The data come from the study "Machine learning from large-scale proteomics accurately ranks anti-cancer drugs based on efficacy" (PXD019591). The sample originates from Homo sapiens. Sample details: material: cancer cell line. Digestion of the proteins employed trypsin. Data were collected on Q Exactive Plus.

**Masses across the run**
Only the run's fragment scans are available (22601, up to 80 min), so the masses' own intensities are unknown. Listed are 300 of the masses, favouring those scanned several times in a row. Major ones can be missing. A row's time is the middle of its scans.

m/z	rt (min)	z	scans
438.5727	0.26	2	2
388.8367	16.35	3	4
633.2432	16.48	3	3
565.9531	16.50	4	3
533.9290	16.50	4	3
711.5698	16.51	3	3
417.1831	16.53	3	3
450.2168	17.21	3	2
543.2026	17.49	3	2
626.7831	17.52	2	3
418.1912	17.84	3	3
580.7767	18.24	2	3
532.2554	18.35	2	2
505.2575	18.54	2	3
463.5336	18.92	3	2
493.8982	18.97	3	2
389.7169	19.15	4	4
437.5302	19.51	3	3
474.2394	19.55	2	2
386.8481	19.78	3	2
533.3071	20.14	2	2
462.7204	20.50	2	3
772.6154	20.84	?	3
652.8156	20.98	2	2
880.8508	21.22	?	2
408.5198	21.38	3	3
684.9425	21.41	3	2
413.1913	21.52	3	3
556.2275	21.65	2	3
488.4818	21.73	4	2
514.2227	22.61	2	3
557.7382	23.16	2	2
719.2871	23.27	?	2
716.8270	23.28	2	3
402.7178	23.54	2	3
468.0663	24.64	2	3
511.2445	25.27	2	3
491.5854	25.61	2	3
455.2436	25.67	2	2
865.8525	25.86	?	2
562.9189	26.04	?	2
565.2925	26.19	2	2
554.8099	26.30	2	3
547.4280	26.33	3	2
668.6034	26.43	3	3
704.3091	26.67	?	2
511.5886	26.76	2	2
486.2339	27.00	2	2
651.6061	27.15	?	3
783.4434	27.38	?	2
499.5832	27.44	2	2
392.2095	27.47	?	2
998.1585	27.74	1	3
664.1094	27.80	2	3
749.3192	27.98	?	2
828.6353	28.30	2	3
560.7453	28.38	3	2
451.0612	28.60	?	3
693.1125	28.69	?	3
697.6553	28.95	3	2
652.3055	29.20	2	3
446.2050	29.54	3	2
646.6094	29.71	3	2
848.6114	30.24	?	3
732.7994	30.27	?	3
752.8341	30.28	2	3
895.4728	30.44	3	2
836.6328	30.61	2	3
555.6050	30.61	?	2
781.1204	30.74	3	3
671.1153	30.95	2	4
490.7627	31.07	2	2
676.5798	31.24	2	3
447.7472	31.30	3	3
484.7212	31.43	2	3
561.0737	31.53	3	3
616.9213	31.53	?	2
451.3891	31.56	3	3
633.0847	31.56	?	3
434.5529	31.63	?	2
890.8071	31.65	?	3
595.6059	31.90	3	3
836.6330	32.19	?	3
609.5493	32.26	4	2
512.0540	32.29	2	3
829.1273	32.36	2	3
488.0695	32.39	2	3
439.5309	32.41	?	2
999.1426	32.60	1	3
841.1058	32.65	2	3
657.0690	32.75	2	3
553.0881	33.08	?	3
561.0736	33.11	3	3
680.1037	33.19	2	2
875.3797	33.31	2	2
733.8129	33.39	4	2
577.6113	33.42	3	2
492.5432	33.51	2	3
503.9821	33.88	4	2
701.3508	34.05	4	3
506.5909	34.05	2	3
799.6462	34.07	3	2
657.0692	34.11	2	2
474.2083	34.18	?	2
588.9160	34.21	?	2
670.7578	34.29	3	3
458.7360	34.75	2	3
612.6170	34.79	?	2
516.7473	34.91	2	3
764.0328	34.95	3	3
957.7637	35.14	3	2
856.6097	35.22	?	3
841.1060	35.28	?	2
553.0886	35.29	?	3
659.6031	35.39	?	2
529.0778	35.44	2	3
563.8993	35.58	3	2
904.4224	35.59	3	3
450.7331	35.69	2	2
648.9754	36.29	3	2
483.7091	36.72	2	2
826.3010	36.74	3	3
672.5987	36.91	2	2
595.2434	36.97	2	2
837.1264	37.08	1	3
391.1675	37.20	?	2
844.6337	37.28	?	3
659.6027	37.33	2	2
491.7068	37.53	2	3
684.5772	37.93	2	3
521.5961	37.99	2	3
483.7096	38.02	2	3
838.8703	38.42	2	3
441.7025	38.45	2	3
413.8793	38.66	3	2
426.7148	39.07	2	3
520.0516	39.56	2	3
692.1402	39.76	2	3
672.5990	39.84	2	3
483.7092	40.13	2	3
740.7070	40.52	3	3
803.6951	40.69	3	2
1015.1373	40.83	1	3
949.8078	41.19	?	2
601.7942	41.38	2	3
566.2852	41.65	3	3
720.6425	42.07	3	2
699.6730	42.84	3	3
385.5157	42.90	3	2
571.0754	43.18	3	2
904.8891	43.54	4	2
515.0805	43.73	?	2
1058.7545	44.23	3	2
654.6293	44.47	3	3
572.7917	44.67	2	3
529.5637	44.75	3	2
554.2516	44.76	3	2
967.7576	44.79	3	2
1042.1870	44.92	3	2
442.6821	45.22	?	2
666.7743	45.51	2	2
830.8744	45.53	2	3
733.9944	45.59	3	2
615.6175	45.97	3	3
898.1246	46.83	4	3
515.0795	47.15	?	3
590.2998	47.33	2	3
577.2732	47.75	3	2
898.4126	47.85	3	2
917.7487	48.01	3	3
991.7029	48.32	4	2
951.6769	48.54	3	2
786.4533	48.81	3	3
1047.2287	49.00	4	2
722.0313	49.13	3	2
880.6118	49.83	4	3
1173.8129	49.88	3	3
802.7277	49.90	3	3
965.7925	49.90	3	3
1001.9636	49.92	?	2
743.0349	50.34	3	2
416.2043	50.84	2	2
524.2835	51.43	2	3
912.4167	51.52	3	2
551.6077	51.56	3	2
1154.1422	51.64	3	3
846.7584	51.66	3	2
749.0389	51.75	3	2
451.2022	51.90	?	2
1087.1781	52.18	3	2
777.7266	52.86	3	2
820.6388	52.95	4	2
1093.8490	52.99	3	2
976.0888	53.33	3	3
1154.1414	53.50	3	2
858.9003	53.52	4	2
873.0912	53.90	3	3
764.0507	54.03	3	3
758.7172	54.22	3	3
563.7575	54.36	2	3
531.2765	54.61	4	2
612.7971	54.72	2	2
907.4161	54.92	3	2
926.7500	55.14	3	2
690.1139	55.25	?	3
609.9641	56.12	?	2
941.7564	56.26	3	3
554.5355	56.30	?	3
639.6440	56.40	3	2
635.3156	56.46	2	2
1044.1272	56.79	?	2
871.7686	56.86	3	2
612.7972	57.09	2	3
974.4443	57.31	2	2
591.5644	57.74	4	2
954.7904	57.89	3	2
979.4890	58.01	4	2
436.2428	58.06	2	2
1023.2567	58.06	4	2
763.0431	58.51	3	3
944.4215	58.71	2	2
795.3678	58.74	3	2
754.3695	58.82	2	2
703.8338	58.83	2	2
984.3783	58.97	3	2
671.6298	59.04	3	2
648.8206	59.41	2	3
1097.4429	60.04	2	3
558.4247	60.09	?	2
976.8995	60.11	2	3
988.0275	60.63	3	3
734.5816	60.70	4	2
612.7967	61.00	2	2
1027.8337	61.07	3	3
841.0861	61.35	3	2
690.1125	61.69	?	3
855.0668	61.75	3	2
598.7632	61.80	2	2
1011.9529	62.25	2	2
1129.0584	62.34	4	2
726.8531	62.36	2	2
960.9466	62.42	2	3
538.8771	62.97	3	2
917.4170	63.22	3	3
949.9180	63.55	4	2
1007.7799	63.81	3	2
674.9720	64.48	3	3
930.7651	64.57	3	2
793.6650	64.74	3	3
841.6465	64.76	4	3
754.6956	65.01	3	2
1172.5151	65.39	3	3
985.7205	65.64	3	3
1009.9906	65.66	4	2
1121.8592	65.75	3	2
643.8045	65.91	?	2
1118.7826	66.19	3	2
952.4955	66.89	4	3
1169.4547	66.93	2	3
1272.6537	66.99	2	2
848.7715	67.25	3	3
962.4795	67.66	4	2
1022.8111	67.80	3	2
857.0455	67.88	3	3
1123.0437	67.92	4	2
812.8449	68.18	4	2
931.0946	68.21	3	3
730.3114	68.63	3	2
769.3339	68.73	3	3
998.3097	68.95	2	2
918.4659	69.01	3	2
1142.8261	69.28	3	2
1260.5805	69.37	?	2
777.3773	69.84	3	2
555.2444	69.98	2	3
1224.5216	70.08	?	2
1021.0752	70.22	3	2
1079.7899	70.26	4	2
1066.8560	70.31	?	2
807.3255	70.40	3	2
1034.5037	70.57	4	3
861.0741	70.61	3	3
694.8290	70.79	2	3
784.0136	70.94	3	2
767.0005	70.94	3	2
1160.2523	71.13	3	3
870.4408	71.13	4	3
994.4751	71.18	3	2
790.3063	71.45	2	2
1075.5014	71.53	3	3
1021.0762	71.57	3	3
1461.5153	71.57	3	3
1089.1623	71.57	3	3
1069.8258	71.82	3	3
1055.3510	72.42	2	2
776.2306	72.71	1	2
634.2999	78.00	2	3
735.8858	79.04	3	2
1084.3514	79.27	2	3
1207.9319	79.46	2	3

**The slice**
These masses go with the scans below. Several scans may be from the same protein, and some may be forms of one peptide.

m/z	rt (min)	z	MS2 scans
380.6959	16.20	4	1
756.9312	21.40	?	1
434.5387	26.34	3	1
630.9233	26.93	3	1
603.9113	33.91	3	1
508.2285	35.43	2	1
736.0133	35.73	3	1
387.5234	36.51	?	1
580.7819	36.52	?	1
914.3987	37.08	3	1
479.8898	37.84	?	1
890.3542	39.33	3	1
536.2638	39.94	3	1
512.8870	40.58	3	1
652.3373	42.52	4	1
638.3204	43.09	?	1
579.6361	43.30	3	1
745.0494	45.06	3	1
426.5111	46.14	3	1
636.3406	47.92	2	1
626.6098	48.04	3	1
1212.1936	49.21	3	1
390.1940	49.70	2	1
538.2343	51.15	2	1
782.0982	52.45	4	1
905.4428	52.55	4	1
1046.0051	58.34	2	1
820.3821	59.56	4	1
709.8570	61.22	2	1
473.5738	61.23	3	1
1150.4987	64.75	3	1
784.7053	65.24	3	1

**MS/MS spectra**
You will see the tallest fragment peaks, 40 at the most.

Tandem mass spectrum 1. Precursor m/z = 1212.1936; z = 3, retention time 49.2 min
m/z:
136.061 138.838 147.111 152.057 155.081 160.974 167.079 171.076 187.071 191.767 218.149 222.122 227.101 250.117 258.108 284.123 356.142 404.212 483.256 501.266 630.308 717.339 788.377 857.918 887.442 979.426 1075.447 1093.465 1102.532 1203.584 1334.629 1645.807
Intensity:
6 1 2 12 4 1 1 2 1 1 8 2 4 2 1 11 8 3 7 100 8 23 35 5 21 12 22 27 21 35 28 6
Peak assignments:
m/z 147.111: y(1)
m/z 218.149: y(2)
m/z 404.212: y(4)
m/z 501.266: y(5)
m/z 630.308: y(6)
m/z 717.339: y(7)
m/z 788.377: y(8)
m/z 887.442: y(9)
m/z 1102.532: y(11)
m/z 1203.584: y(12)
m/z 1334.629: y(13)
m/z 1645.807: y(16)
m/z 979.426: b(8)
m/z 1093.465: b(9)
m/z 483.256: y(5)-H2O
m/z 857.918: y(17)-H3PO4^2
m/z 1075.447: b(9)-H2O
m/z 155.081: internal-PG
m/z 187.071: internal-GE
m/z 227.101: internal-PE
m/z 258.108: internal-GEA
m/z 284.123: internal-EPG
m/z 356.142: internal-PEE
Proposed peptide: ENENIHNQNPEELC[Carbamidomethyl]TS[Phospho]PTLMTSQVASEPGEAK - 85%
Source protein: Bridging integrator 2 (BIN2, Q9UBW5)

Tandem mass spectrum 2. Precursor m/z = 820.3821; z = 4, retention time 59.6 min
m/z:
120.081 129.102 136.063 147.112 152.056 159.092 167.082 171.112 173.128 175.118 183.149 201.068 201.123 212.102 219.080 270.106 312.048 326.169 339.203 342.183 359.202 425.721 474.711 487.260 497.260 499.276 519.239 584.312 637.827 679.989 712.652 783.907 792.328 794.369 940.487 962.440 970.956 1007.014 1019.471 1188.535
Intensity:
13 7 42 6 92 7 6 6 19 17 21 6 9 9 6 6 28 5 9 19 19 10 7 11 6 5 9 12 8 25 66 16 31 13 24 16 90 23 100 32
Peak assignments:
m/z 175.118: y(1)
m/z 359.202: y(3)
m/z 519.239: y(4)
m/z 792.328: y(7)
m/z 962.440: y(9)
m/z 1188.535: y(11)
m/z 712.652: y(19)^3
m/z 342.183: b(3)
m/z 584.312: b(5)
m/z 940.487: b(9)
m/z 970.956: y(18)-H3PO4^2
m/z 1019.471: y(19)-H3PO4^2
m/z 171.112: internal-LG
m/z 173.128: internal-LS-CO
m/z 201.123: internal-LS
Proposed peptide: MPLLELGGETTPPLSTERS[Phospho]PEAVGSEC[Carbamidomethyl]PSR as its M+1 isotope - 55% or MPLLELGGETTPPLS[Phospho]TERSPEAVGSEC[Carbamidomethyl]PSR as its M+1 isotope - 25% or MPLLELGGETTPPLST[Phospho]ERSPEAVGSEC[Carbamidomethyl]PSR as its M+1 isotope - 10%
Source protein: Beta/gamma crystallin domain-containing protein 1 (CRYBG1, Q9Y4K1)

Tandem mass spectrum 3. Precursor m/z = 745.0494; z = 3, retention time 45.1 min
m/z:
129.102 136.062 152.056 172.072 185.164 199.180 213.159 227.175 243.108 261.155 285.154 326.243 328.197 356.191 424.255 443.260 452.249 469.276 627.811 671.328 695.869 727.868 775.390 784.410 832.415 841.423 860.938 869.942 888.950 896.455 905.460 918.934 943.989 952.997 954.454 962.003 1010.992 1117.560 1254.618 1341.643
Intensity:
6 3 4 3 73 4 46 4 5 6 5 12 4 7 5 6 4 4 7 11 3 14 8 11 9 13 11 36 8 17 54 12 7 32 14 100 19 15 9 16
Peak assignments:
m/z 261.155: y(2)
m/z 918.934: y(16)^2
m/z 954.454: y(17)^2
m/z 1010.992: y(18)^2
m/z 213.159: b(2)
m/z 326.243: b(3)
m/z 129.102: y(1)-H2O
m/z 443.260: y(4)-H3PO4
m/z 1117.560: y(10)-H3PO4
m/z 1254.618: y(11)-H3PO4
m/z 627.811: y(11)-H3PO4^2
m/z 1341.643: y(12)-H3PO4
m/z 671.328: y(12)-H3PO4^2
m/z 727.868: y(13)-H3PO4^2
m/z 784.410: y(14)-H3PO4^2
m/z 869.942: y(16)-H3PO4^2
m/z 905.460: y(17)-H3PO4^2
m/z 962.003: y(18)-H3PO4^2
m/z 185.164: a(2)
m/z 172.072: internal-GN
m/z 199.180: internal-IL-CO
m/z 227.175: internal-IL
m/z 243.108: internal-AGN
m/z 285.154: internal-GNL
m/z 356.191: internal-LAGN
Proposed peptide: VILAGNLLSHSTQSRDS[Phospho]INK - 65% or VILAGNLLSHSTQS[Phospho]RDSINK - 15% or VILAGNLLSHS[Phospho]TQSRDSINK - 10% or VILAGNLLSHST[Phospho]QSRDSINK - 10%
Source protein: DNA polymerase delta subunit 2 (POLD2, P49005)

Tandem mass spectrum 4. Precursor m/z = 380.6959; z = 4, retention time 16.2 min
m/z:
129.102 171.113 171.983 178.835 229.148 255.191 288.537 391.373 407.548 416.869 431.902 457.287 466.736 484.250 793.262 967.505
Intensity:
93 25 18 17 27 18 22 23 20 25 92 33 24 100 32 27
Peak assignments:
m/z 457.287: y(4)
m/z 229.148: y(4)^2
m/z 967.505: y(9)-H3PO4
m/z 484.250: y(9)-H3PO4^2
Proposed peptide: KPTKPESQS[Phospho]PGKR - 45% or KPTKPES[Phospho]QSPGKR - 15%
Source protein: BCL-6 corepressor-like protein 1 (BCORL1, Q5H9F3), if the peptide is right

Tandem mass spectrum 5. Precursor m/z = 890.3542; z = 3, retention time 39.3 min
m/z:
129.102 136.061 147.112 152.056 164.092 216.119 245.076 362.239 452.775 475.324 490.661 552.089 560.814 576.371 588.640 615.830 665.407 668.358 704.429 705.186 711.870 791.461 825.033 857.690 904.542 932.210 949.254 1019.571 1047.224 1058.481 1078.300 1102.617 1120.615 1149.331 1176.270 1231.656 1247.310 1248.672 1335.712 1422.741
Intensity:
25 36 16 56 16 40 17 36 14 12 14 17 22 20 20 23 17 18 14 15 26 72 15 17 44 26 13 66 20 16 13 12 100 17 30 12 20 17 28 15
Peak assignments:
m/z 147.112: y(1)
m/z 362.239: y(3)
m/z 475.324: y(4)
m/z 576.371: y(5)
m/z 704.429: y(6)
m/z 791.461: y(7)
m/z 904.542: y(8)
m/z 452.775: y(8)^2
m/z 1019.571: y(9)
m/z 1120.615: y(10)
m/z 560.814: y(10)^2
m/z 1248.672: y(11)
m/z 1335.712: y(12)
m/z 668.358: y(12)^2
m/z 1422.741: y(13)
m/z 711.870: y(13)^2
m/z 932.210: b(7)
m/z 1047.224: b(8)
m/z 1176.270: b(9)
m/z 588.640: b(9)^2
m/z 1247.310: b(10)
m/z 129.102: y(1)-H2O
m/z 1102.617: y(10)-H2O
m/z 1231.656: y(11)-NH3
m/z 615.830: y(11)-H2O^2
m/z 705.186: b(6)-H3PO4
m/z 949.254: b(8)-H3PO4
m/z 1078.300: b(9)-H3PO4
m/z 1149.331: b(10)-H3PO4
m/z 857.690: parent-H3PO4^3
m/z 245.076: internal-ED
Proposed peptide: DSHS[Phospho]S[Phospho]EEDEASSQTDLSQTISKK - 40% or DS[Phospho]HSS[Phospho]EEDEASSQTDLSQTISKK - 30% or DS[Phospho]HS[Phospho]SEEDEASSQTDLSQTISKK - 25%
Source protein: Torsin-1A-interacting protein 1 (TOR1AIP1, Q5JTV8)

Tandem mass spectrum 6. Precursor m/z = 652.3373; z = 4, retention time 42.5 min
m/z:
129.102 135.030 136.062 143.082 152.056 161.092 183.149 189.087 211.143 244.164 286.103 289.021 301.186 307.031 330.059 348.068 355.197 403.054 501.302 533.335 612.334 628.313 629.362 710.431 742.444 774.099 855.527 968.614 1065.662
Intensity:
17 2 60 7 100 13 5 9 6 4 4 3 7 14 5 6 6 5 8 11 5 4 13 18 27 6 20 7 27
Peak assignments:
m/z 244.164: y(2)
m/z 301.186: y(3)
m/z 501.302: y(5)
m/z 629.362: y(6)
m/z 742.444: y(7)
m/z 855.527: y(8)
m/z 968.614: y(9)
m/z 1065.662: y(10)
m/z 533.335: y(10)^2
m/z 710.431: y(13)^2
m/z 189.087: b(2)
m/z 129.102: y(1)-H2O
m/z 612.334: y(6)-NH3
m/z 161.092: a(2)
m/z 183.149: internal-PL-CO
m/z 211.143: internal-PL
m/z 355.197: internal-KPE
Proposed peptide: TSS[Phospho]SETEEKKPEKPLILQSLGPK - 35% or TSSS[Phospho]ETEEKKPEKPLILQSLGPK - 30% or TSSSET[Phospho]EEKKPEKPLILQSLGPK - 15%
Source protein: CD2-associated protein (CD2AP, Q9Y5K6), if the peptide is right

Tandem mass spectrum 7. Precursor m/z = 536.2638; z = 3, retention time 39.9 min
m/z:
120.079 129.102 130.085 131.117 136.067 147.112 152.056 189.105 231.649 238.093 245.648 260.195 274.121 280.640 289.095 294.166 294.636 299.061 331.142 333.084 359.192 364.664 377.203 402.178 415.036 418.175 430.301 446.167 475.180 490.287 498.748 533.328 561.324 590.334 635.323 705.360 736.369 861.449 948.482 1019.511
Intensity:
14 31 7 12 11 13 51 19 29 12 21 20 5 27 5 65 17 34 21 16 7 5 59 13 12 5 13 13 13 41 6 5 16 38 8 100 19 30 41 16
Peak assignments:
m/z 147.112: y(1)
m/z 260.195: y(2)
m/z 430.301: y(4)
m/z 590.334: y(5)
m/z 705.360: y(6)
m/z 861.449: y(8)
m/z 948.482: y(9)
m/z 1019.511: y(10)
m/z 294.166: b(2)
m/z 475.180: b(3)
m/z 238.093: b(3)^2
m/z 294.636: b(4)^2
m/z 402.178: b(7)^2
m/z 129.102: y(1)-H2O
m/z 130.085: y(1)-NH3
m/z 377.203: b(3)-H3PO4
m/z 189.105: b(3)-H3PO4^2
m/z 490.287: b(4)-H3PO4
m/z 245.648: b(4)-H3PO4^2
m/z 561.324: b(5)-H3PO4
m/z 364.664: b(6)-H2O^2
m/z 331.142: internal-C[Carbamidomethyl]GL
m/z 333.084: internal-DC[Carbamidomethyl]G
m/z 446.167: internal-DC[Carbamidomethyl]GL
Proposed peptide: RHT[Phospho]IASGVDC[Carbamidomethyl]GLLK - 99%
Source protein: Suppressor APC domain-containing protein 2 (SAPCD2, Q86UD0)

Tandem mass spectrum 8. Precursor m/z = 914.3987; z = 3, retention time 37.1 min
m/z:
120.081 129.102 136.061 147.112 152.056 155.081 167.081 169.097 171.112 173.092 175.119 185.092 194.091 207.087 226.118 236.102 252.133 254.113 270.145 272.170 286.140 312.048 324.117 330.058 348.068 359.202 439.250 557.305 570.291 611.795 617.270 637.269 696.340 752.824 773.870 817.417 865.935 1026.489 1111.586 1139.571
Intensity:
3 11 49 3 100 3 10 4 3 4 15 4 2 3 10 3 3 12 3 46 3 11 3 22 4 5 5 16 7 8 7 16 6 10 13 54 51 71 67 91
Peak assignments:
m/z 175.119: y(1)
m/z 272.170: y(2)
m/z 359.202: y(3)
m/z 557.305: y(5)
m/z 173.092: b(2)
m/z 1026.489: b(11)
m/z 1139.571: b(12)
m/z 570.291: b(12)^2
m/z 617.270: y(13)-H3PO4^2
m/z 752.824: y(16)-H3PO4^2
m/z 155.081: b(2)-H2O
m/z 226.118: b(3)-H2O
m/z 1111.586: a(12)
m/z 252.133: internal-PTA-H2O
m/z 270.145: internal-PTA
m/z 286.140: internal-SPT
Proposed peptide: ATASPRPSSGNIPSSPTAS[Phospho]GGGS[Phospho]PTSPR - 35% or ATASPRPSSGNIPSS[Phospho]PTASGGGS[Phospho]PTSPR - 15% or ATASPRPSSGNIPSSPT[Phospho]ASGGGS[Phospho]PTSPR - 15% or ATASPRPSSGNIPSS[Phospho]PTAS[Phospho]GGGSPTSPR - 5%
Source protein: Bridging integrator 2 (BIN2, Q9UBW5), if the peptide is right

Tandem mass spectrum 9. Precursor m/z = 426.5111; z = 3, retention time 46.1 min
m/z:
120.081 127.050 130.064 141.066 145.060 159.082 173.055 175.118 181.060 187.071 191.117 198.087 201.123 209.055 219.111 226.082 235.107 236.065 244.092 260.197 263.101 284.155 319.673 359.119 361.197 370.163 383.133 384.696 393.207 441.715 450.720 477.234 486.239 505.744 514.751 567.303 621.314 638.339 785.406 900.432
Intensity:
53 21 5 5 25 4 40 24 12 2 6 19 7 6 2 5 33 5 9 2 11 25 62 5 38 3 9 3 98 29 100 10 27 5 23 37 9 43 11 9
Peak assignments: none
Proposed peptide: no peptide assigned

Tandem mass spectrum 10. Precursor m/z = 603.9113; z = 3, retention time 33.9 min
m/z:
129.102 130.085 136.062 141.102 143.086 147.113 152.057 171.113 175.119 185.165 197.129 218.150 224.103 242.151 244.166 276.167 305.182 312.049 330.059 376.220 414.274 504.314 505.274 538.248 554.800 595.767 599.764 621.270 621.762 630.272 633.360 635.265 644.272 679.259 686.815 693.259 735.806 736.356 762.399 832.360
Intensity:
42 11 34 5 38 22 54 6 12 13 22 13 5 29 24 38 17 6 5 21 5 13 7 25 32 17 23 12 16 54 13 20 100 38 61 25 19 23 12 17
Peak assignments:
m/z 147.113: y(1)
m/z 218.150: y(2)
m/z 305.182: y(3)
m/z 376.220: y(4)
m/z 504.314: y(5)
m/z 633.360: y(6)
m/z 762.399: y(7)
m/z 242.151: b(3)
m/z 129.102: y(1)-H2O
m/z 130.085: y(1)-NH3
m/z 538.248: y(10)-H3PO4^2
m/z 595.767: y(11)-H3PO4^2
m/z 679.259: y(12)-H3PO4^2
m/z 735.806: y(13)-H3PO4^2
Proposed peptide: AAVLS[Phospho]DS[Phospho]EDEEKASAK - 99%
Source protein: Protein IWS1 homolog (IWS1, Q96ST2)

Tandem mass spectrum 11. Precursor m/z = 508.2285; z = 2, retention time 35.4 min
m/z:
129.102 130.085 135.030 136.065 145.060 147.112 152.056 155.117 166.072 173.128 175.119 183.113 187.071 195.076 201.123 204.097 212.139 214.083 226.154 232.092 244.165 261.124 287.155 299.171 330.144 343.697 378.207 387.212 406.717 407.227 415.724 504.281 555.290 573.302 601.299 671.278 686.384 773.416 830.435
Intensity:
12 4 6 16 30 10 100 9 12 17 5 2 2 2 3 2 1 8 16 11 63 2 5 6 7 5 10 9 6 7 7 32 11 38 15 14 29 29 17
Peak assignments:
m/z 147.112: y(1)
m/z 244.165: y(2)
m/z 407.227: y(3)
m/z 504.281: y(4)
m/z 671.278: y(5)
m/z 145.060: b(2)
m/z 232.092: b(3)
m/z 129.102: y(1)-H2O
m/z 130.085: y(1)-NH3
m/z 226.154: y(2)-H2O
m/z 573.302: y(5)-H3PO4
m/z 287.155: y(5)-H3PO4^2
m/z 686.384: y(6)-H3PO4
m/z 343.697: y(6)-H3PO4^2
m/z 773.416: y(7)-H3PO4
m/z 387.212: y(7)-H3PO4^2
m/z 830.435: y(8)-H3PO4
m/z 415.724: y(8)-H3PO4^2
m/z 214.083: b(3)-H2O
m/z 204.097: a(3)
m/z 173.128: internal-SI-CO
m/z 183.113: internal-SI-H2O
m/z 201.123: internal-SI
m/z 261.124: internal-PY
Proposed peptide: SGSIS[Phospho]PYPK - 99%
Source protein: Serine/arginine repetitive matrix protein 2 (SRRM2, Q9UQ35)

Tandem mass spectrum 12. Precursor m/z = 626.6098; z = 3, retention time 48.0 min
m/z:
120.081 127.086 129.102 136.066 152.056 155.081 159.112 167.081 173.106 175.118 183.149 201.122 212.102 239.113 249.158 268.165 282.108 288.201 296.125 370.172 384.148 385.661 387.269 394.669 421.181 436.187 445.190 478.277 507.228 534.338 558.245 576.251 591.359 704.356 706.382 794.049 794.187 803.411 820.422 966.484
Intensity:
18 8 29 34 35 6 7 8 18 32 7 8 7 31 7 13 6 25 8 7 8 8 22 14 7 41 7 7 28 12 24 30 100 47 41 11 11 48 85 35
Peak assignments:
m/z 288.201: y(2)
m/z 387.269: y(3)
m/z 534.338: y(4)
m/z 591.359: y(5)
m/z 706.382: y(6)
m/z 820.422: y(7)
m/z 239.113: b(2)
m/z 507.228: b(5)
m/z 576.251: b(6)-H3PO4
m/z 394.669: b(8)-H3PO4^2
m/z 445.190: b(9)-H3PO4^2
m/z 127.086: internal-GP-CO
m/z 155.081: internal-GP
m/z 212.102: internal-PN
m/z 370.172: internal-TGPN
m/z 120.081: immonium F
Proposed peptide: HTGPNS[Phospho]PDTANDGFVRL - 98%
Source protein: Heterogeneous nuclear ribonucleoprotein H (HNRNPH1, P31943) (or a close relative)

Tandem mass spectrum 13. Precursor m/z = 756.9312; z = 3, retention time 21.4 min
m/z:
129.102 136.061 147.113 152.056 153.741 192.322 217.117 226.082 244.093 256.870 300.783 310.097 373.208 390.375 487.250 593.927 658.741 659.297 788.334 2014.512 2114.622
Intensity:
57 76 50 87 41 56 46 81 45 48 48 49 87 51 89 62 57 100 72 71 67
Peak assignments:
m/z 147.113: y(1)
m/z 373.208: y(3)
m/z 487.250: y(4)
m/z 659.297: y(6)
m/z 788.334: y(7)
m/z 244.093: b(2)
m/z 129.102: y(1)-H2O
m/z 226.082: b(2)-H2O
Proposed peptide: ENQS[Phospho]EGKGSDS[Phospho]DSEGDNPEK - 30% or ENQS[Phospho]EGKGS[Phospho]DSDSEGDNPEK - 20% or ENQSEGKGS[Phospho]DS[Phospho]DSEGDNPEK - 20% or ENQS[Phospho]EGKGSDSDS[Phospho]EGDNPEK - 5%
Source protein: Vacuolar protein sorting-associated protein 4A (VPS4A, Q9UN37), if the peptide is right

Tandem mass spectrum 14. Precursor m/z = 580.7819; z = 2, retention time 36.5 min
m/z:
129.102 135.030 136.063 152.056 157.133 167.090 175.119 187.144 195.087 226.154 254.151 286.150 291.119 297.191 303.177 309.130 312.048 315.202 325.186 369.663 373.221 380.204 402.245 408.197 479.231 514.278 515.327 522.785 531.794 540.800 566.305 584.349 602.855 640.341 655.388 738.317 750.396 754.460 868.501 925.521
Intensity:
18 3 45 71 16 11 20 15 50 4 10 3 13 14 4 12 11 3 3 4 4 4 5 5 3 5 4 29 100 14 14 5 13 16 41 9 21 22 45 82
Peak assignments:
m/z 175.119: y(1)
m/z 303.177: y(2)
m/z 402.245: y(3)
m/z 515.327: y(4)
m/z 195.087: b(2)
m/z 309.130: b(3)
m/z 408.197: b(4)
m/z 479.231: b(5)
m/z 286.150: y(2)-NH3
m/z 584.349: y(5)-H3PO4
m/z 655.388: y(6)-H3PO4
m/z 754.460: y(7)-H3PO4
m/z 868.501: y(8)-H3PO4
m/z 925.521: y(9)-H3PO4
m/z 291.119: b(3)-H2O
m/z 167.090: a(2)
m/z 380.204: a(4)
m/z 531.794: parent-H3PO4^2
Proposed peptide: HGNVAS[Phospho]LVQR - 99%
Source protein: CD2-associated protein (CD2AP, Q9Y5K6)

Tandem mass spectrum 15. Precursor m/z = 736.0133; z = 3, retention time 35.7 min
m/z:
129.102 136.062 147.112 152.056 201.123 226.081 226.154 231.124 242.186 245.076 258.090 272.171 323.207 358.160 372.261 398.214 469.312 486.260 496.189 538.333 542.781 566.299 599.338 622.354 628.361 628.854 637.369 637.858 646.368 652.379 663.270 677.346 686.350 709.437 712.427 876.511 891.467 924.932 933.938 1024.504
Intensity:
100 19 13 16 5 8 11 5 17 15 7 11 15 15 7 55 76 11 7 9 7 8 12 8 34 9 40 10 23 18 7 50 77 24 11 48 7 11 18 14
Peak assignments:
m/z 147.112: y(1)
m/z 372.261: y(3)
m/z 469.312: y(4)
m/z 242.186: b(2)
m/z 486.260: b(4)
m/z 599.338: b(5)
m/z 712.427: b(6)
m/z 542.781: b(9)^2
m/z 129.102: y(1)-H2O
m/z 538.333: y(5)-H3PO4
m/z 652.379: y(6)-H3PO4
m/z 1024.504: y(9)-H3PO4
m/z 933.938: y(16)-H3PO4^2
m/z 323.207: internal-PPK
m/z 358.160: internal-EDI
Proposed peptide: LKEDILENEDEQNS[Phospho]PPKK - 99%
Source protein: Sister chromatid cohesion protein PDS5 homolog B (PDS5B, Q9NTI5)

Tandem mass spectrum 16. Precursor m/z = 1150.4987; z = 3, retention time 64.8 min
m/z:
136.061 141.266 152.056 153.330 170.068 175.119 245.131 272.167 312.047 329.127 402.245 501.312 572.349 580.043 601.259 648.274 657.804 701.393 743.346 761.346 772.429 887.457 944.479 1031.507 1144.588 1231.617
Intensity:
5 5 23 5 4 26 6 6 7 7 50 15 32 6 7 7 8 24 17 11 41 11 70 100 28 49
Peak assignments: none
Proposed peptide: unassigned

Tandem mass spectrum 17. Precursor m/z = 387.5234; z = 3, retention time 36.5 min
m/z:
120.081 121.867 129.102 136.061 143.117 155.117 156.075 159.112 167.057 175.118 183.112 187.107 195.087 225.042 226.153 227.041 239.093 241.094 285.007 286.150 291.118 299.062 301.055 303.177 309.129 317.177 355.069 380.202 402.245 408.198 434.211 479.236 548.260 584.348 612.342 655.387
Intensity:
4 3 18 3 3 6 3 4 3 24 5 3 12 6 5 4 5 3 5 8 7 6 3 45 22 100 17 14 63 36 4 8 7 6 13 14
Same neutral mass as scan 14, at another charge and at about the same time. The peaks in common include that scan's b(2), b(3), b(4), b(5), y(1), y(2) and y(3).
Peak assignments:
m/z 175.118: y(1)
m/z 303.177: y(2)
m/z 402.245: y(3)
m/z 195.087: b(2)
m/z 309.129: b(3)
m/z 408.198: b(4)
m/z 479.236: b(5)
m/z 286.150: y(2)-NH3
m/z 584.348: y(5)-H3PO4
m/z 655.387: y(6)-H3PO4
m/z 291.118: b(3)-H2O
m/z 548.260: b(6)-H3PO4
m/z 380.202: a(4)
Proposed peptide: HGNVAS[Phospho]LVQR - 99%
Source protein: CD2-associated protein (CD2AP, Q9Y5K6)

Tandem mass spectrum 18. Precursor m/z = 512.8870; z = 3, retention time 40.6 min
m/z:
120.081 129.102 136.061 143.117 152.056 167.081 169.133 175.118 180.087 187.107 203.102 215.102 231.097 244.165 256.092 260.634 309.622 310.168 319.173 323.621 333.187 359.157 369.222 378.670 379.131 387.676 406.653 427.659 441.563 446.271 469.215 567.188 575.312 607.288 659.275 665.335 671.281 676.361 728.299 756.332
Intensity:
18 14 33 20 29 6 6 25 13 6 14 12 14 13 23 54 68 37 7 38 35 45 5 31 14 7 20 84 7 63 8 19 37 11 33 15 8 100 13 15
Peak assignments:
m/z 175.118: y(1)
m/z 333.187: y(3)
m/z 446.271: y(4)
m/z 575.312: y(5)
m/z 676.361: y(6)
m/z 567.188: b(5)-H3PO4
Proposed peptide: SRSS[Phospho]S[Phospho]PVTELASR - 30% or S[Phospho]RSSS[Phospho]PVTELASR - 30% or SRS[Phospho]SS[Phospho]PVTELASR - 20% or S[Phospho]RSS[Phospho]SPVTELASR - 5%
Source protein: Serine/arginine repetitive matrix protein 2 (SRRM2, Q9UQ35)

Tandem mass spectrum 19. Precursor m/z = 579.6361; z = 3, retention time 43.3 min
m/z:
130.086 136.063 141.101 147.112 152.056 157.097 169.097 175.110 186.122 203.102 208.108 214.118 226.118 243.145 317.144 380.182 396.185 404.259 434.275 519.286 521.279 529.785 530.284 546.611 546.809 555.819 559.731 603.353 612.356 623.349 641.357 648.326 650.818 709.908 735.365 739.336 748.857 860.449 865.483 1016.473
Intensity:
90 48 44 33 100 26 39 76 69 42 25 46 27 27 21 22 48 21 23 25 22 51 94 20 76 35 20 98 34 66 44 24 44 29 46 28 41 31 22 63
Peak assignments:
m/z 147.112: y(1)
m/z 739.336: y(7)
m/z 203.102: b(2)
m/z 317.144: b(3)
m/z 130.086: y(1)-NH3
m/z 186.122: y(2)-H2O
m/z 641.357: y(7)-H3PO4
m/z 555.819: y(12)-H3PO4^2
m/z 612.356: y(13)-H3PO4^2
m/z 175.110: a(2)
Proposed peptide: TTNVLGAVNKPLS[Phospho]SAGK - 50% or TTNVLGAVNKPLSS[Phospho]AGK - 40%
Source protein: Sister chromatid cohesion protein PDS5 homolog B (PDS5B, Q9NTI5)

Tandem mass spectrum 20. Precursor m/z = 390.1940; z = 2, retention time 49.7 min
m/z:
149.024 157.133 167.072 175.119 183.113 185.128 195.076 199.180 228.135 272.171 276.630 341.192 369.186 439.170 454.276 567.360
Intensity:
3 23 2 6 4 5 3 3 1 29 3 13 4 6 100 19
Peak assignments:
m/z 175.119: y(1)
m/z 272.171: y(2)
m/z 439.170: y(3)
m/z 341.192: y(3)-H3PO4
Proposed peptide: AVLGS[Phospho]PR - 55%
Source protein: Brevican core protein (BCAN, Q96GW7), if the peptide is right

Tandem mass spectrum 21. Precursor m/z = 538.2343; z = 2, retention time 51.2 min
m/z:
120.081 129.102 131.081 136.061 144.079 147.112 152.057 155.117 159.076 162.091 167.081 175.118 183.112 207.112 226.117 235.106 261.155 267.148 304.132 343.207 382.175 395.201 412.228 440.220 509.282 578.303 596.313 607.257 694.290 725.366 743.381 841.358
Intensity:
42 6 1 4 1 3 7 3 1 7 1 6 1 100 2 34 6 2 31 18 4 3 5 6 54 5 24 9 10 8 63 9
Peak assignments:
m/z 175.118: y(1)
m/z 343.207: y(3)
m/z 607.257: y(5)
m/z 304.132: y(5)^2
m/z 694.290: y(6)
m/z 841.358: y(7)
m/z 235.106: b(2)
m/z 382.175: b(3)
m/z 412.228: y(4)-H3PO4
m/z 509.282: y(5)-H3PO4
m/z 596.313: y(6)-H3PO4
m/z 743.381: y(7)-H3PO4
m/z 207.112: a(2)
m/z 120.081: immonium F
Proposed peptide: SFFSPS[Phospho]PAR - 99%
Source protein: Uracil-DNA glycosylase (UNG, P13051)

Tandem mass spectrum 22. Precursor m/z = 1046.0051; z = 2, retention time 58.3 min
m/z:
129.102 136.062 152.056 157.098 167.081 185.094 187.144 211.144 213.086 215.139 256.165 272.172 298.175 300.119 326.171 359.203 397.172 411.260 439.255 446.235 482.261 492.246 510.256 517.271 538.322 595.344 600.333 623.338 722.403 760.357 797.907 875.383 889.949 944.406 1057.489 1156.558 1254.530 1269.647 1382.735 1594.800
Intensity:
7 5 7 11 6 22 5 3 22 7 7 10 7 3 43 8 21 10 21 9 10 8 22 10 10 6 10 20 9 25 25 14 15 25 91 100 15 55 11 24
Peak assignments:
m/z 272.172: y(2)
m/z 359.203: y(3)
m/z 446.235: y(4)
m/z 517.271: y(5)
m/z 760.357: y(7)
m/z 875.383: y(8)
m/z 1254.530: y(11)
m/z 215.139: b(2)
m/z 944.406: y(9)-H3PO4
m/z 1057.489: y(10)-H3PO4
m/z 1156.558: y(11)-H3PO4
m/z 1269.647: y(12)-H3PO4
m/z 1382.735: y(13)-H3PO4
m/z 1594.800: y(15)-H3PO4
m/z 797.907: y(15)-H3PO4^2
m/z 889.949: y(17)-H3PO4^2
m/z 187.144: a(2)
m/z 157.098: internal-PS-CO
m/z 167.081: internal-PS-H2O
m/z 185.094: internal-PS
m/z 213.086: internal-PD
m/z 300.119: internal-SPD
m/z 326.171: internal-PDI
m/z 397.172: internal-PSPD
m/z 439.255: internal-PDII
m/z 510.256: internal-PSPDI
m/z 538.322: internal-PDIIV
m/z 623.338: internal-PSPDII
Proposed peptide: LTPSPDIIVLS[Phospho]DNEASSPR - 99%
Source protein: Transcriptional repressor p66-beta (GATAD2B, Q8WXI9)

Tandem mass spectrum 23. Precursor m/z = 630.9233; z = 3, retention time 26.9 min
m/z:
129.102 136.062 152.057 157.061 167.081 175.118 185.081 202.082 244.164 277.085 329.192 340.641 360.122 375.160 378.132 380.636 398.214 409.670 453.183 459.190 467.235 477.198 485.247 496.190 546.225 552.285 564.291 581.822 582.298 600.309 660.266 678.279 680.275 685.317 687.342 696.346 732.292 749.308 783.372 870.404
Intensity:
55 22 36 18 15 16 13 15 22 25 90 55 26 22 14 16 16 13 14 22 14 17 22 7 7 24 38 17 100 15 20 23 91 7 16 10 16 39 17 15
Peak assignments:
m/z 175.118: y(1)
m/z 329.192: y(3)
m/z 496.190: y(4)
m/z 680.275: y(6)
m/z 340.641: y(6)^2
m/z 277.085: b(2)
m/z 378.132: b(3)
m/z 477.198: b(4)
m/z 678.279: b(6)
m/z 749.308: b(7)
m/z 398.214: y(4)-H3PO4
m/z 485.247: y(5)-H3PO4
m/z 582.298: y(6)-H3PO4
m/z 696.346: y(7)-H3PO4
m/z 783.372: y(8)-H3PO4
m/z 870.404: y(9)-H3PO4
m/z 360.122: b(3)-H2O
m/z 459.190: b(4)-H2O
m/z 546.225: b(5)-H2O
m/z 660.266: b(6)-H2O
m/z 685.317: b(7)-CH4SO
m/z 732.292: b(7)-NH3
m/z 202.082: internal-SN
Proposed peptide: M[Oxidation]ETVSNASSSSNPSS[Phospho]PGR - 99%
Source protein: Sister chromatid cohesion protein PDS5 homolog B (PDS5B, Q9NTI5)

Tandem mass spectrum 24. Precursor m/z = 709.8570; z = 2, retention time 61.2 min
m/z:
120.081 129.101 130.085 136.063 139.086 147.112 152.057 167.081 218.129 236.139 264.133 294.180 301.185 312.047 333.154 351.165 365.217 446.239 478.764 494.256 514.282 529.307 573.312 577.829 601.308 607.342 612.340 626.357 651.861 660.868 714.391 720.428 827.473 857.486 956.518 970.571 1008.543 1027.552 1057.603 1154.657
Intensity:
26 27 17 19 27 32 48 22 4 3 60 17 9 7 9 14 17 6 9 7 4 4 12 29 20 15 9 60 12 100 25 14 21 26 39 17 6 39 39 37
Peak assignments:
m/z 147.112: y(1)
m/z 294.180: y(2)
m/z 365.217: y(3)
m/z 494.256: y(4)
m/z 607.342: y(5)
m/z 720.428: y(6)
m/z 857.486: y(7)
m/z 970.571: y(8)
m/z 1057.603: y(9)
m/z 529.307: y(9)^2
m/z 1154.657: y(10)
m/z 577.829: y(10)^2
m/z 626.357: y(11)^2
m/z 129.101: y(1)-H2O
m/z 130.085: y(1)-NH3
m/z 167.081: b(2)-H3PO4
m/z 264.133: b(3)-H3PO4
m/z 351.165: b(4)-H3PO4
m/z 601.308: b(6)-H3PO4
m/z 714.391: b(7)-H3PO4
m/z 827.473: b(8)-H3PO4
m/z 956.518: b(9)-H3PO4
m/z 478.764: b(9)-H3PO4^2
m/z 1027.552: b(10)-H3PO4
m/z 514.282: b(10)-H3PO4^2
m/z 660.868: parent-H3PO4^2
m/z 120.081: immonium F
Proposed peptide: S[Phospho]PPSLHLLEAFK - 99%
Source protein: Centriole and centriolar satellite protein OFD1 (OFD1, O75665)

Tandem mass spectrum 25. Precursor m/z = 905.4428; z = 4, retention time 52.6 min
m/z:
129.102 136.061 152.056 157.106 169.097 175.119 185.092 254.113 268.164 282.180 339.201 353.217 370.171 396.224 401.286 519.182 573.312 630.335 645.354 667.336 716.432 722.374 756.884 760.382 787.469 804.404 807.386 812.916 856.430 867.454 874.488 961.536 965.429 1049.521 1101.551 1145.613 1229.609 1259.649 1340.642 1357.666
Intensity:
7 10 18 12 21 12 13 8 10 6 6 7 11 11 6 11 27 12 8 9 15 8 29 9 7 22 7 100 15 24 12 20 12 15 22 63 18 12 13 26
Peak assignments:
m/z 175.119: y(1)
m/z 716.432: y(6)
m/z 787.469: y(7)
m/z 874.488: y(8)
m/z 961.536: y(9)
m/z 1145.613: y(11)
m/z 573.312: y(11)^2
m/z 965.429: b(8)
m/z 157.106: y(1)-H2O
m/z 867.454: b(8)-H3PO4
m/z 370.171: internal-PSGQ
m/z 396.224: internal-PGGAL
Proposed peptide: AKS[Phospho]QEEVLPSSTTPSPGGALSPSGQPSSSATEVVLR - 55%
Source protein: Bridging integrator 2 (BIN2, Q9UBW5), if the peptide is right
Probable co-eluting peptide: ALPAVQQNNLDEDLIR [z=2] - b(3) 282.180, b(4) 353.217, y(3) 401.286, y(5) 645.354, y(6) 760.382, y(9) 1101.551, y(10) 1229.609, y(11) 1357.666

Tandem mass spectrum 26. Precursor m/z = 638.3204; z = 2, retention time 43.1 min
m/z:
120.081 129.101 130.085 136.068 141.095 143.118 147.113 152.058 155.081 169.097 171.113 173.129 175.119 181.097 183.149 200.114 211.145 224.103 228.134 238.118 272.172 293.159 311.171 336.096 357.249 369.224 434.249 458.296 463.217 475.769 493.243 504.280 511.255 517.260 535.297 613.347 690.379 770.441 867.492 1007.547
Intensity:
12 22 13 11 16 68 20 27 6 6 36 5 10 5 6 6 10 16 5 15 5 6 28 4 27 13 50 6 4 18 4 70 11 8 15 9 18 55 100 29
Peak assignments:
m/z 147.113: y(1)
m/z 357.249: y(3)
m/z 458.296: y(4)
m/z 770.441: y(7)
m/z 867.492: y(8)
m/z 434.249: y(8)^2
m/z 171.113: b(2)
m/z 228.134: b(3)
m/z 129.101: y(1)-H2O
m/z 130.085: y(1)-NH3
m/z 475.769: y(9)-H3PO4^2
m/z 1007.547: y(10)-H3PO4
m/z 504.280: y(10)-H3PO4^2
m/z 311.171: b(4)-H3PO4
m/z 143.118: a(2)
m/z 183.149: internal-PI-CO
m/z 211.145: internal-PI
m/z 336.096: internal-GT[Phospho]P
Proposed peptide: GIGT[Phospho]PPNTTPIK - 99%
Source protein: Isoform 3 of Histone-lysine N-methyltransferase NSD2 (NSD2, O96028-3) (or a close relative)

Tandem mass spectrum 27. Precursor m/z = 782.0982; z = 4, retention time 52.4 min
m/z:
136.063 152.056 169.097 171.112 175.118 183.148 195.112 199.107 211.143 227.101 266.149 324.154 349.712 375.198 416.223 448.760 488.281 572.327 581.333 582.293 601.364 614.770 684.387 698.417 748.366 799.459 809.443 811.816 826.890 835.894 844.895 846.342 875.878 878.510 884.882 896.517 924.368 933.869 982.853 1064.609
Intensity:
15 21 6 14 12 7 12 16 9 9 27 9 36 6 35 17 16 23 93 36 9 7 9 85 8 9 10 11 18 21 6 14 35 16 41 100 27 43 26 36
Peak assignments:
m/z 175.118: y(1)
m/z 375.198: y(3)
m/z 488.281: y(4)
m/z 601.364: y(5)
m/z 698.417: y(6)
m/z 349.712: y(6)^2
m/z 799.459: y(7)
m/z 896.517: y(8)
m/z 448.760: y(8)^2
m/z 1064.609: y(10)
m/z 581.333: y(11)^2
m/z 416.223: b(4)
m/z 982.853: b(17)^2
m/z 878.510: y(8)-H2O
m/z 572.327: y(11)-H2O^2
m/z 582.293: b(6)-H3PO4
m/z 846.342: b(8)-H3PO4
m/z 614.770: b(11)-H3PO4^2
m/z 933.869: b(17)-H3PO4^2
m/z 169.097: internal-PA
m/z 171.112: internal-PT-CO
m/z 183.148: internal-PL-CO
m/z 195.112: internal-PP
m/z 199.107: internal-PT
m/z 211.143: internal-PL
m/z 227.101: internal-PE
m/z 266.149: internal-PPA
m/z 324.154: internal-PEP
Proposed peptide: SATRPS[Phospho]PS[Phospho]PERSS[Phospho]TGPEPPAPTPLLAER - 35% or SATRPS[Phospho]PS[Phospho]PERS[Phospho]STGPEPPAPTPLLAER - 30% or SATRPS[Phospho]PS[Phospho]PERSST[Phospho]GPEPPAPTPLLAER - 20%
Source protein: Serine/arginine repetitive matrix protein 2 (SRRM2, Q9UQ35)

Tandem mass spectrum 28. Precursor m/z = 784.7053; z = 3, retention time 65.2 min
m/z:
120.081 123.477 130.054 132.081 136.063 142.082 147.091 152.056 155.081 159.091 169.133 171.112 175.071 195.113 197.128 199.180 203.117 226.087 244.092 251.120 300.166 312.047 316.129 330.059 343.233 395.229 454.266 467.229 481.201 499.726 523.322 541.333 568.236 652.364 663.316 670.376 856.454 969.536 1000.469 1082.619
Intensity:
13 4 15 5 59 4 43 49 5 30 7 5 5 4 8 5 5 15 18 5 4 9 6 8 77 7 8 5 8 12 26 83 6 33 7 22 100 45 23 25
Peak assignments:
m/z 343.233: y(3)
m/z 541.333: y(5)
m/z 670.376: y(6)
m/z 856.454: y(7)
m/z 969.536: y(8)
m/z 1082.619: y(9)
m/z 175.071: b(2)
m/z 523.322: y(5)-H2O
m/z 652.364: y(6)-H2O
m/z 244.092: b(3)-H3PO4
m/z 169.133: internal-PV-CO
m/z 197.128: internal-PV
m/z 316.129: internal-WE
m/z 395.229: internal-PTPV
m/z 159.091: immonium W
Proposed peptide: SSS[Phospho]PSASLTENELLWEPTPVK - 60% or SSSPSAS[Phospho]LTENELLWEPTPVK - 10% or SSSPS[Phospho]ASLTENELLWEPTPVK - 5% or SSSPSASLT[Phospho]ENELLWEPTPVK - 5%
Source protein: Isoform 3 of Histone-lysine N-methyltransferase NSD2 (NSD2, O96028-3)

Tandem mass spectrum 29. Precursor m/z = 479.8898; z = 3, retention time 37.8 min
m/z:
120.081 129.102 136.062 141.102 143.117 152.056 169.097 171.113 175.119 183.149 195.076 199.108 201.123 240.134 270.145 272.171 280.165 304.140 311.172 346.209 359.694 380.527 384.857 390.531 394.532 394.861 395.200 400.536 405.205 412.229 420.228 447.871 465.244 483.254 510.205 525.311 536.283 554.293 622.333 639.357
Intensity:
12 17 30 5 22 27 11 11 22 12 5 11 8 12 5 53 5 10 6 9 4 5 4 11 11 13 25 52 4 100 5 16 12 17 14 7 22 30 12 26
Peak assignments:
m/z 175.119: y(1)
m/z 272.171: y(2)
m/z 510.205: y(4)
m/z 199.108: b(2)
m/z 270.145: b(3)
m/z 483.254: b(6)
m/z 554.293: b(7)
m/z 412.229: y(4)-H3PO4
m/z 525.311: y(5)-H3PO4
m/z 639.357: y(6)-H3PO4
m/z 465.244: b(6)-H2O
m/z 536.283: b(7)-H2O
m/z 171.113: a(2)
m/z 141.102: internal-PA-CO
m/z 169.097: internal-PA
m/z 240.134: internal-PAA
m/z 311.172: internal-PAAA
Proposed peptide: TPAAAAAM[Oxidation]NLAS[Phospho]PR - 99%
Source protein: Serine/arginine repetitive matrix protein 2 (SRRM2, Q9UQ35)

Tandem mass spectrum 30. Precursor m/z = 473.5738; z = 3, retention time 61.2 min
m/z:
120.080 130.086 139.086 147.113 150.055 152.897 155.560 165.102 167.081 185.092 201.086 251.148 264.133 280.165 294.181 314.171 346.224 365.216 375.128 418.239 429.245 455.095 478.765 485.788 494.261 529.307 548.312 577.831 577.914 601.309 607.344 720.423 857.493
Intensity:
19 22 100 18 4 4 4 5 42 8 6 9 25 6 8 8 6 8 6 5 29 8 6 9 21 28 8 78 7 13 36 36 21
The same neutral mass as scan 24, in a different charge state and at about the same time. Recurring here: scan 24's y(2), y(3), y(4), y(5), y(6), y(7), y(9)^2 and y(10)^2.
Peak assignments:
m/z 147.113: y(1)
m/z 294.181: y(2)
m/z 365.216: y(3)
m/z 494.261: y(4)
m/z 607.344: y(5)
m/z 720.423: y(6)
m/z 857.493: y(7)
m/z 429.245: y(7)^2
m/z 485.788: y(8)^2
m/z 529.307: y(9)^2
m/z 577.831: y(10)^2
m/z 130.086: y(1)-NH3
m/z 167.081: b(2)-H3PO4
m/z 264.133: b(3)-H3PO4
m/z 601.309: b(6)-H3PO4
m/z 478.765: b(9)-H3PO4^2
m/z 185.092: internal-PS
m/z 201.086: internal-EA
m/z 251.148: internal-LH
m/z 314.171: internal-LEA
m/z 120.080: immonium F
Proposed peptide: S[Phospho]PPSLHLLEAFK - 99%
Source protein: Centriole and centriolar satellite protein OFD1 (OFD1, O75665)

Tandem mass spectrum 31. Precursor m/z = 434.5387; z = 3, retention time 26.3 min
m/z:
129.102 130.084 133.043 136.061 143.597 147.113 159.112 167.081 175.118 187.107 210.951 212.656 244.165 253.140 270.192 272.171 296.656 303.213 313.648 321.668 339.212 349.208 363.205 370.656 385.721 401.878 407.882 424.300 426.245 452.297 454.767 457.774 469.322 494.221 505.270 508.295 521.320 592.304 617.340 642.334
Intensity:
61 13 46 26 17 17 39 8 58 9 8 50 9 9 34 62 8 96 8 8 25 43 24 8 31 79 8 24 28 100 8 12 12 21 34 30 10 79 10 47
Peak assignments:
m/z 175.118: y(1)
m/z 303.213: y(2)
m/z 505.270: y(4)
m/z 253.140: y(4)^2
m/z 592.304: y(5)
m/z 296.656: y(5)^2
m/z 270.192: b(2)
m/z 143.597: y(2)-NH3^2
m/z 339.212: b(3)-H3PO4
m/z 452.297: b(4)-H3PO4
m/z 401.878: parent-H3PO4^3
m/z 133.043: immonium C(cam)
Proposed peptide: RIS[Phospho]IC[Carbamidomethyl]SSDKR - 99%
Source protein: Histone deacetylase 1 (HDAC1, Q13547)

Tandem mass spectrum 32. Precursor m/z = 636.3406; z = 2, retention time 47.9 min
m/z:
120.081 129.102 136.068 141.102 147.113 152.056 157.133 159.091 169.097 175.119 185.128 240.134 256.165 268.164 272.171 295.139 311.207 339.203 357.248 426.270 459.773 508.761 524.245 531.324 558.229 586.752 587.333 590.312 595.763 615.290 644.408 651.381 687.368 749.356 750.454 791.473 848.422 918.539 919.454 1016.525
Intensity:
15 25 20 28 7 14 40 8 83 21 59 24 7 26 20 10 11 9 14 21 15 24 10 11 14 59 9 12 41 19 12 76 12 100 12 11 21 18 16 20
Peak assignments:
m/z 147.113: y(1)
m/z 357.248: y(3)
m/z 524.245: y(4)
m/z 749.356: y(6)
m/z 848.422: y(7)
m/z 919.454: y(8)
m/z 1016.525: y(9)
m/z 508.761: y(9)^2
m/z 185.128: b(2)
m/z 256.165: b(3)
m/z 129.102: y(1)-H2O
m/z 426.270: y(4)-H3PO4
m/z 651.381: y(6)-H3PO4
m/z 750.454: y(7)-H3PO4
m/z 918.539: y(9)-H3PO4
m/z 459.773: y(9)-H3PO4^2
m/z 157.133: a(2)
m/z 141.102: internal-AP-CO
m/z 169.097: internal-AP
m/z 240.134: internal-APA
m/z 268.164: internal-PAV
m/z 339.203: internal-APAV
Proposed peptide: ALAPAVPQS[Phospho]PLK - 99%
Source protein: Holliday junction recognition protein (HJURP, Q8NCD3)

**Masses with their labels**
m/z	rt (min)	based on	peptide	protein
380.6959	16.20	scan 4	KPTKPESQS[Phospho]PGKR (only a guess)	BCORL1, if the peptide is right
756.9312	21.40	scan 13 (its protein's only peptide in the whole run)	ENQS[Phospho]EGKGSDS[Phospho]DSEGDNPEK (only a guess)	VPS4A, if the peptide is right (rests on one peptide)
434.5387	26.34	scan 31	RIS[Phospho]IC[Carbamidomethyl]SSDKR	HDAC1
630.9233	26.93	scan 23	M[Oxidation]ETVSNASSSSNPSS[Phospho]PGR	PDS5B
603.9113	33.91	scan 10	AAVLS[Phospho]DS[Phospho]EDEEKASAK	IWS1
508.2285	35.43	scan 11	SGSIS[Phospho]PYPK	SRRM2
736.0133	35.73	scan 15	LKEDILENEDEQNS[Phospho]PPKK	PDS5B
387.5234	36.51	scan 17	HGNVAS[Phospho]LVQR	CD2AP
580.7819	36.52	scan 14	HGNVAS[Phospho]LVQR	CD2AP
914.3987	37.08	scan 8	ATASPRPSSGNIPSSPTAS[Phospho]GGGS[Phospho]PTSPR (only a guess)	BIN2, if the peptide is right
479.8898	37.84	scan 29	TPAAAAAM[Oxidation]NLAS[Phospho]PR	SRRM2
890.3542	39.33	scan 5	DSHS[Phospho]S[Phospho]EEDEASSQTDLSQTISKK (site uncertain)	TOR1AIP1
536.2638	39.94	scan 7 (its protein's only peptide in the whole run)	RHT[Phospho]IASGVDC[Carbamidomethyl]GLLK	SAPCD2 (rests on one peptide)
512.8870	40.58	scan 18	SRSS[Phospho]S[Phospho]PVTELASR (site uncertain)	SRRM2
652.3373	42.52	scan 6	TSS[Phospho]SETEEKKPEKPLILQSLGPK (only a guess)	CD2AP, if the peptide is right
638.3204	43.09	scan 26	GIGT[Phospho]PPNTTPIK	NSD2 (or a close relative)
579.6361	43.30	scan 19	TTNVLGAVNKPLS[Phospho]SAGK (site uncertain)	PDS5B
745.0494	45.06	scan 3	VILAGNLLSHSTQSRDS[Phospho]INK (site uncertain)	POLD2
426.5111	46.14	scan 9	no label	-
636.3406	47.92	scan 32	ALAPAVPQS[Phospho]PLK	HJURP
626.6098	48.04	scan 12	HTGPNS[Phospho]PDTANDGFVRL	HNRNPH1 (or a close relative)
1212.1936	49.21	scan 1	ENENIHNQNPEELC[Carbamidomethyl]TS[Phospho]PTLMTSQVASEPGEAK	BIN2
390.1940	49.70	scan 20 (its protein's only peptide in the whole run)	AVLGS[Phospho]PR (uncertain)	BCAN, if the peptide is right (rests on one peptide)
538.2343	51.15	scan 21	SFFSPS[Phospho]PAR	UNG
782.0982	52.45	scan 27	SATRPS[Phospho]PS[Phospho]PERSS[Phospho]TGPEPPAPTPLLAER (site uncertain)	SRRM2
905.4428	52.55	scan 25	AKS[Phospho]QEEVLPSSTTPSPGGALSPSGQPSSSATEVVLR (uncertain)	BIN2, if the peptide is right
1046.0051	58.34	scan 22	LTPSPDIIVLS[Phospho]DNEASSPR	GATAD2B
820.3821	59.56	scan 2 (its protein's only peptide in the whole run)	MPLLELGGETTPPLSTERS[Phospho]PEAVGSEC[Carbamidomethyl]PSR as its M+1 isotope (site uncertain)	CRYBG1 (rests on one peptide)
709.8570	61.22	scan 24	S[Phospho]PPSLHLLEAFK	OFD1
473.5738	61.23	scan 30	S[Phospho]PPSLHLLEAFK	OFD1
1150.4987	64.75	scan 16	no label	-
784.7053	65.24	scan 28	SSS[Phospho]PSASLTENELLWEPTPVK (site uncertain)	NSD2

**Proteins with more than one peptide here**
- Scans 11, 18, 27 and 29: 4 peptides of Serine/arginine repetitive matrix protein 2 (SRRM2, Q9UQ35). These scans cover residues 346-373, 990-998, 1099-1111 and 2261-2274 of its 2752 residues.
- Scans 15, 19 and 23: 3 peptides of Sister chromatid cohesion protein PDS5 homolog B (PDS5B, Q9NTI5). These scans cover residues 1127-1143, 1152-1169 and 1270-1287 of its 1447 residues.
- Scans 26 and 28: 2 peptides of Isoform 3 of Histone-lysine N-methyltransferase NSD2 (NSD2, O96028-3). These scans cover residues 107-118 and 616-636 of its 647 residues. 1 of the peptides could also come from a close relative.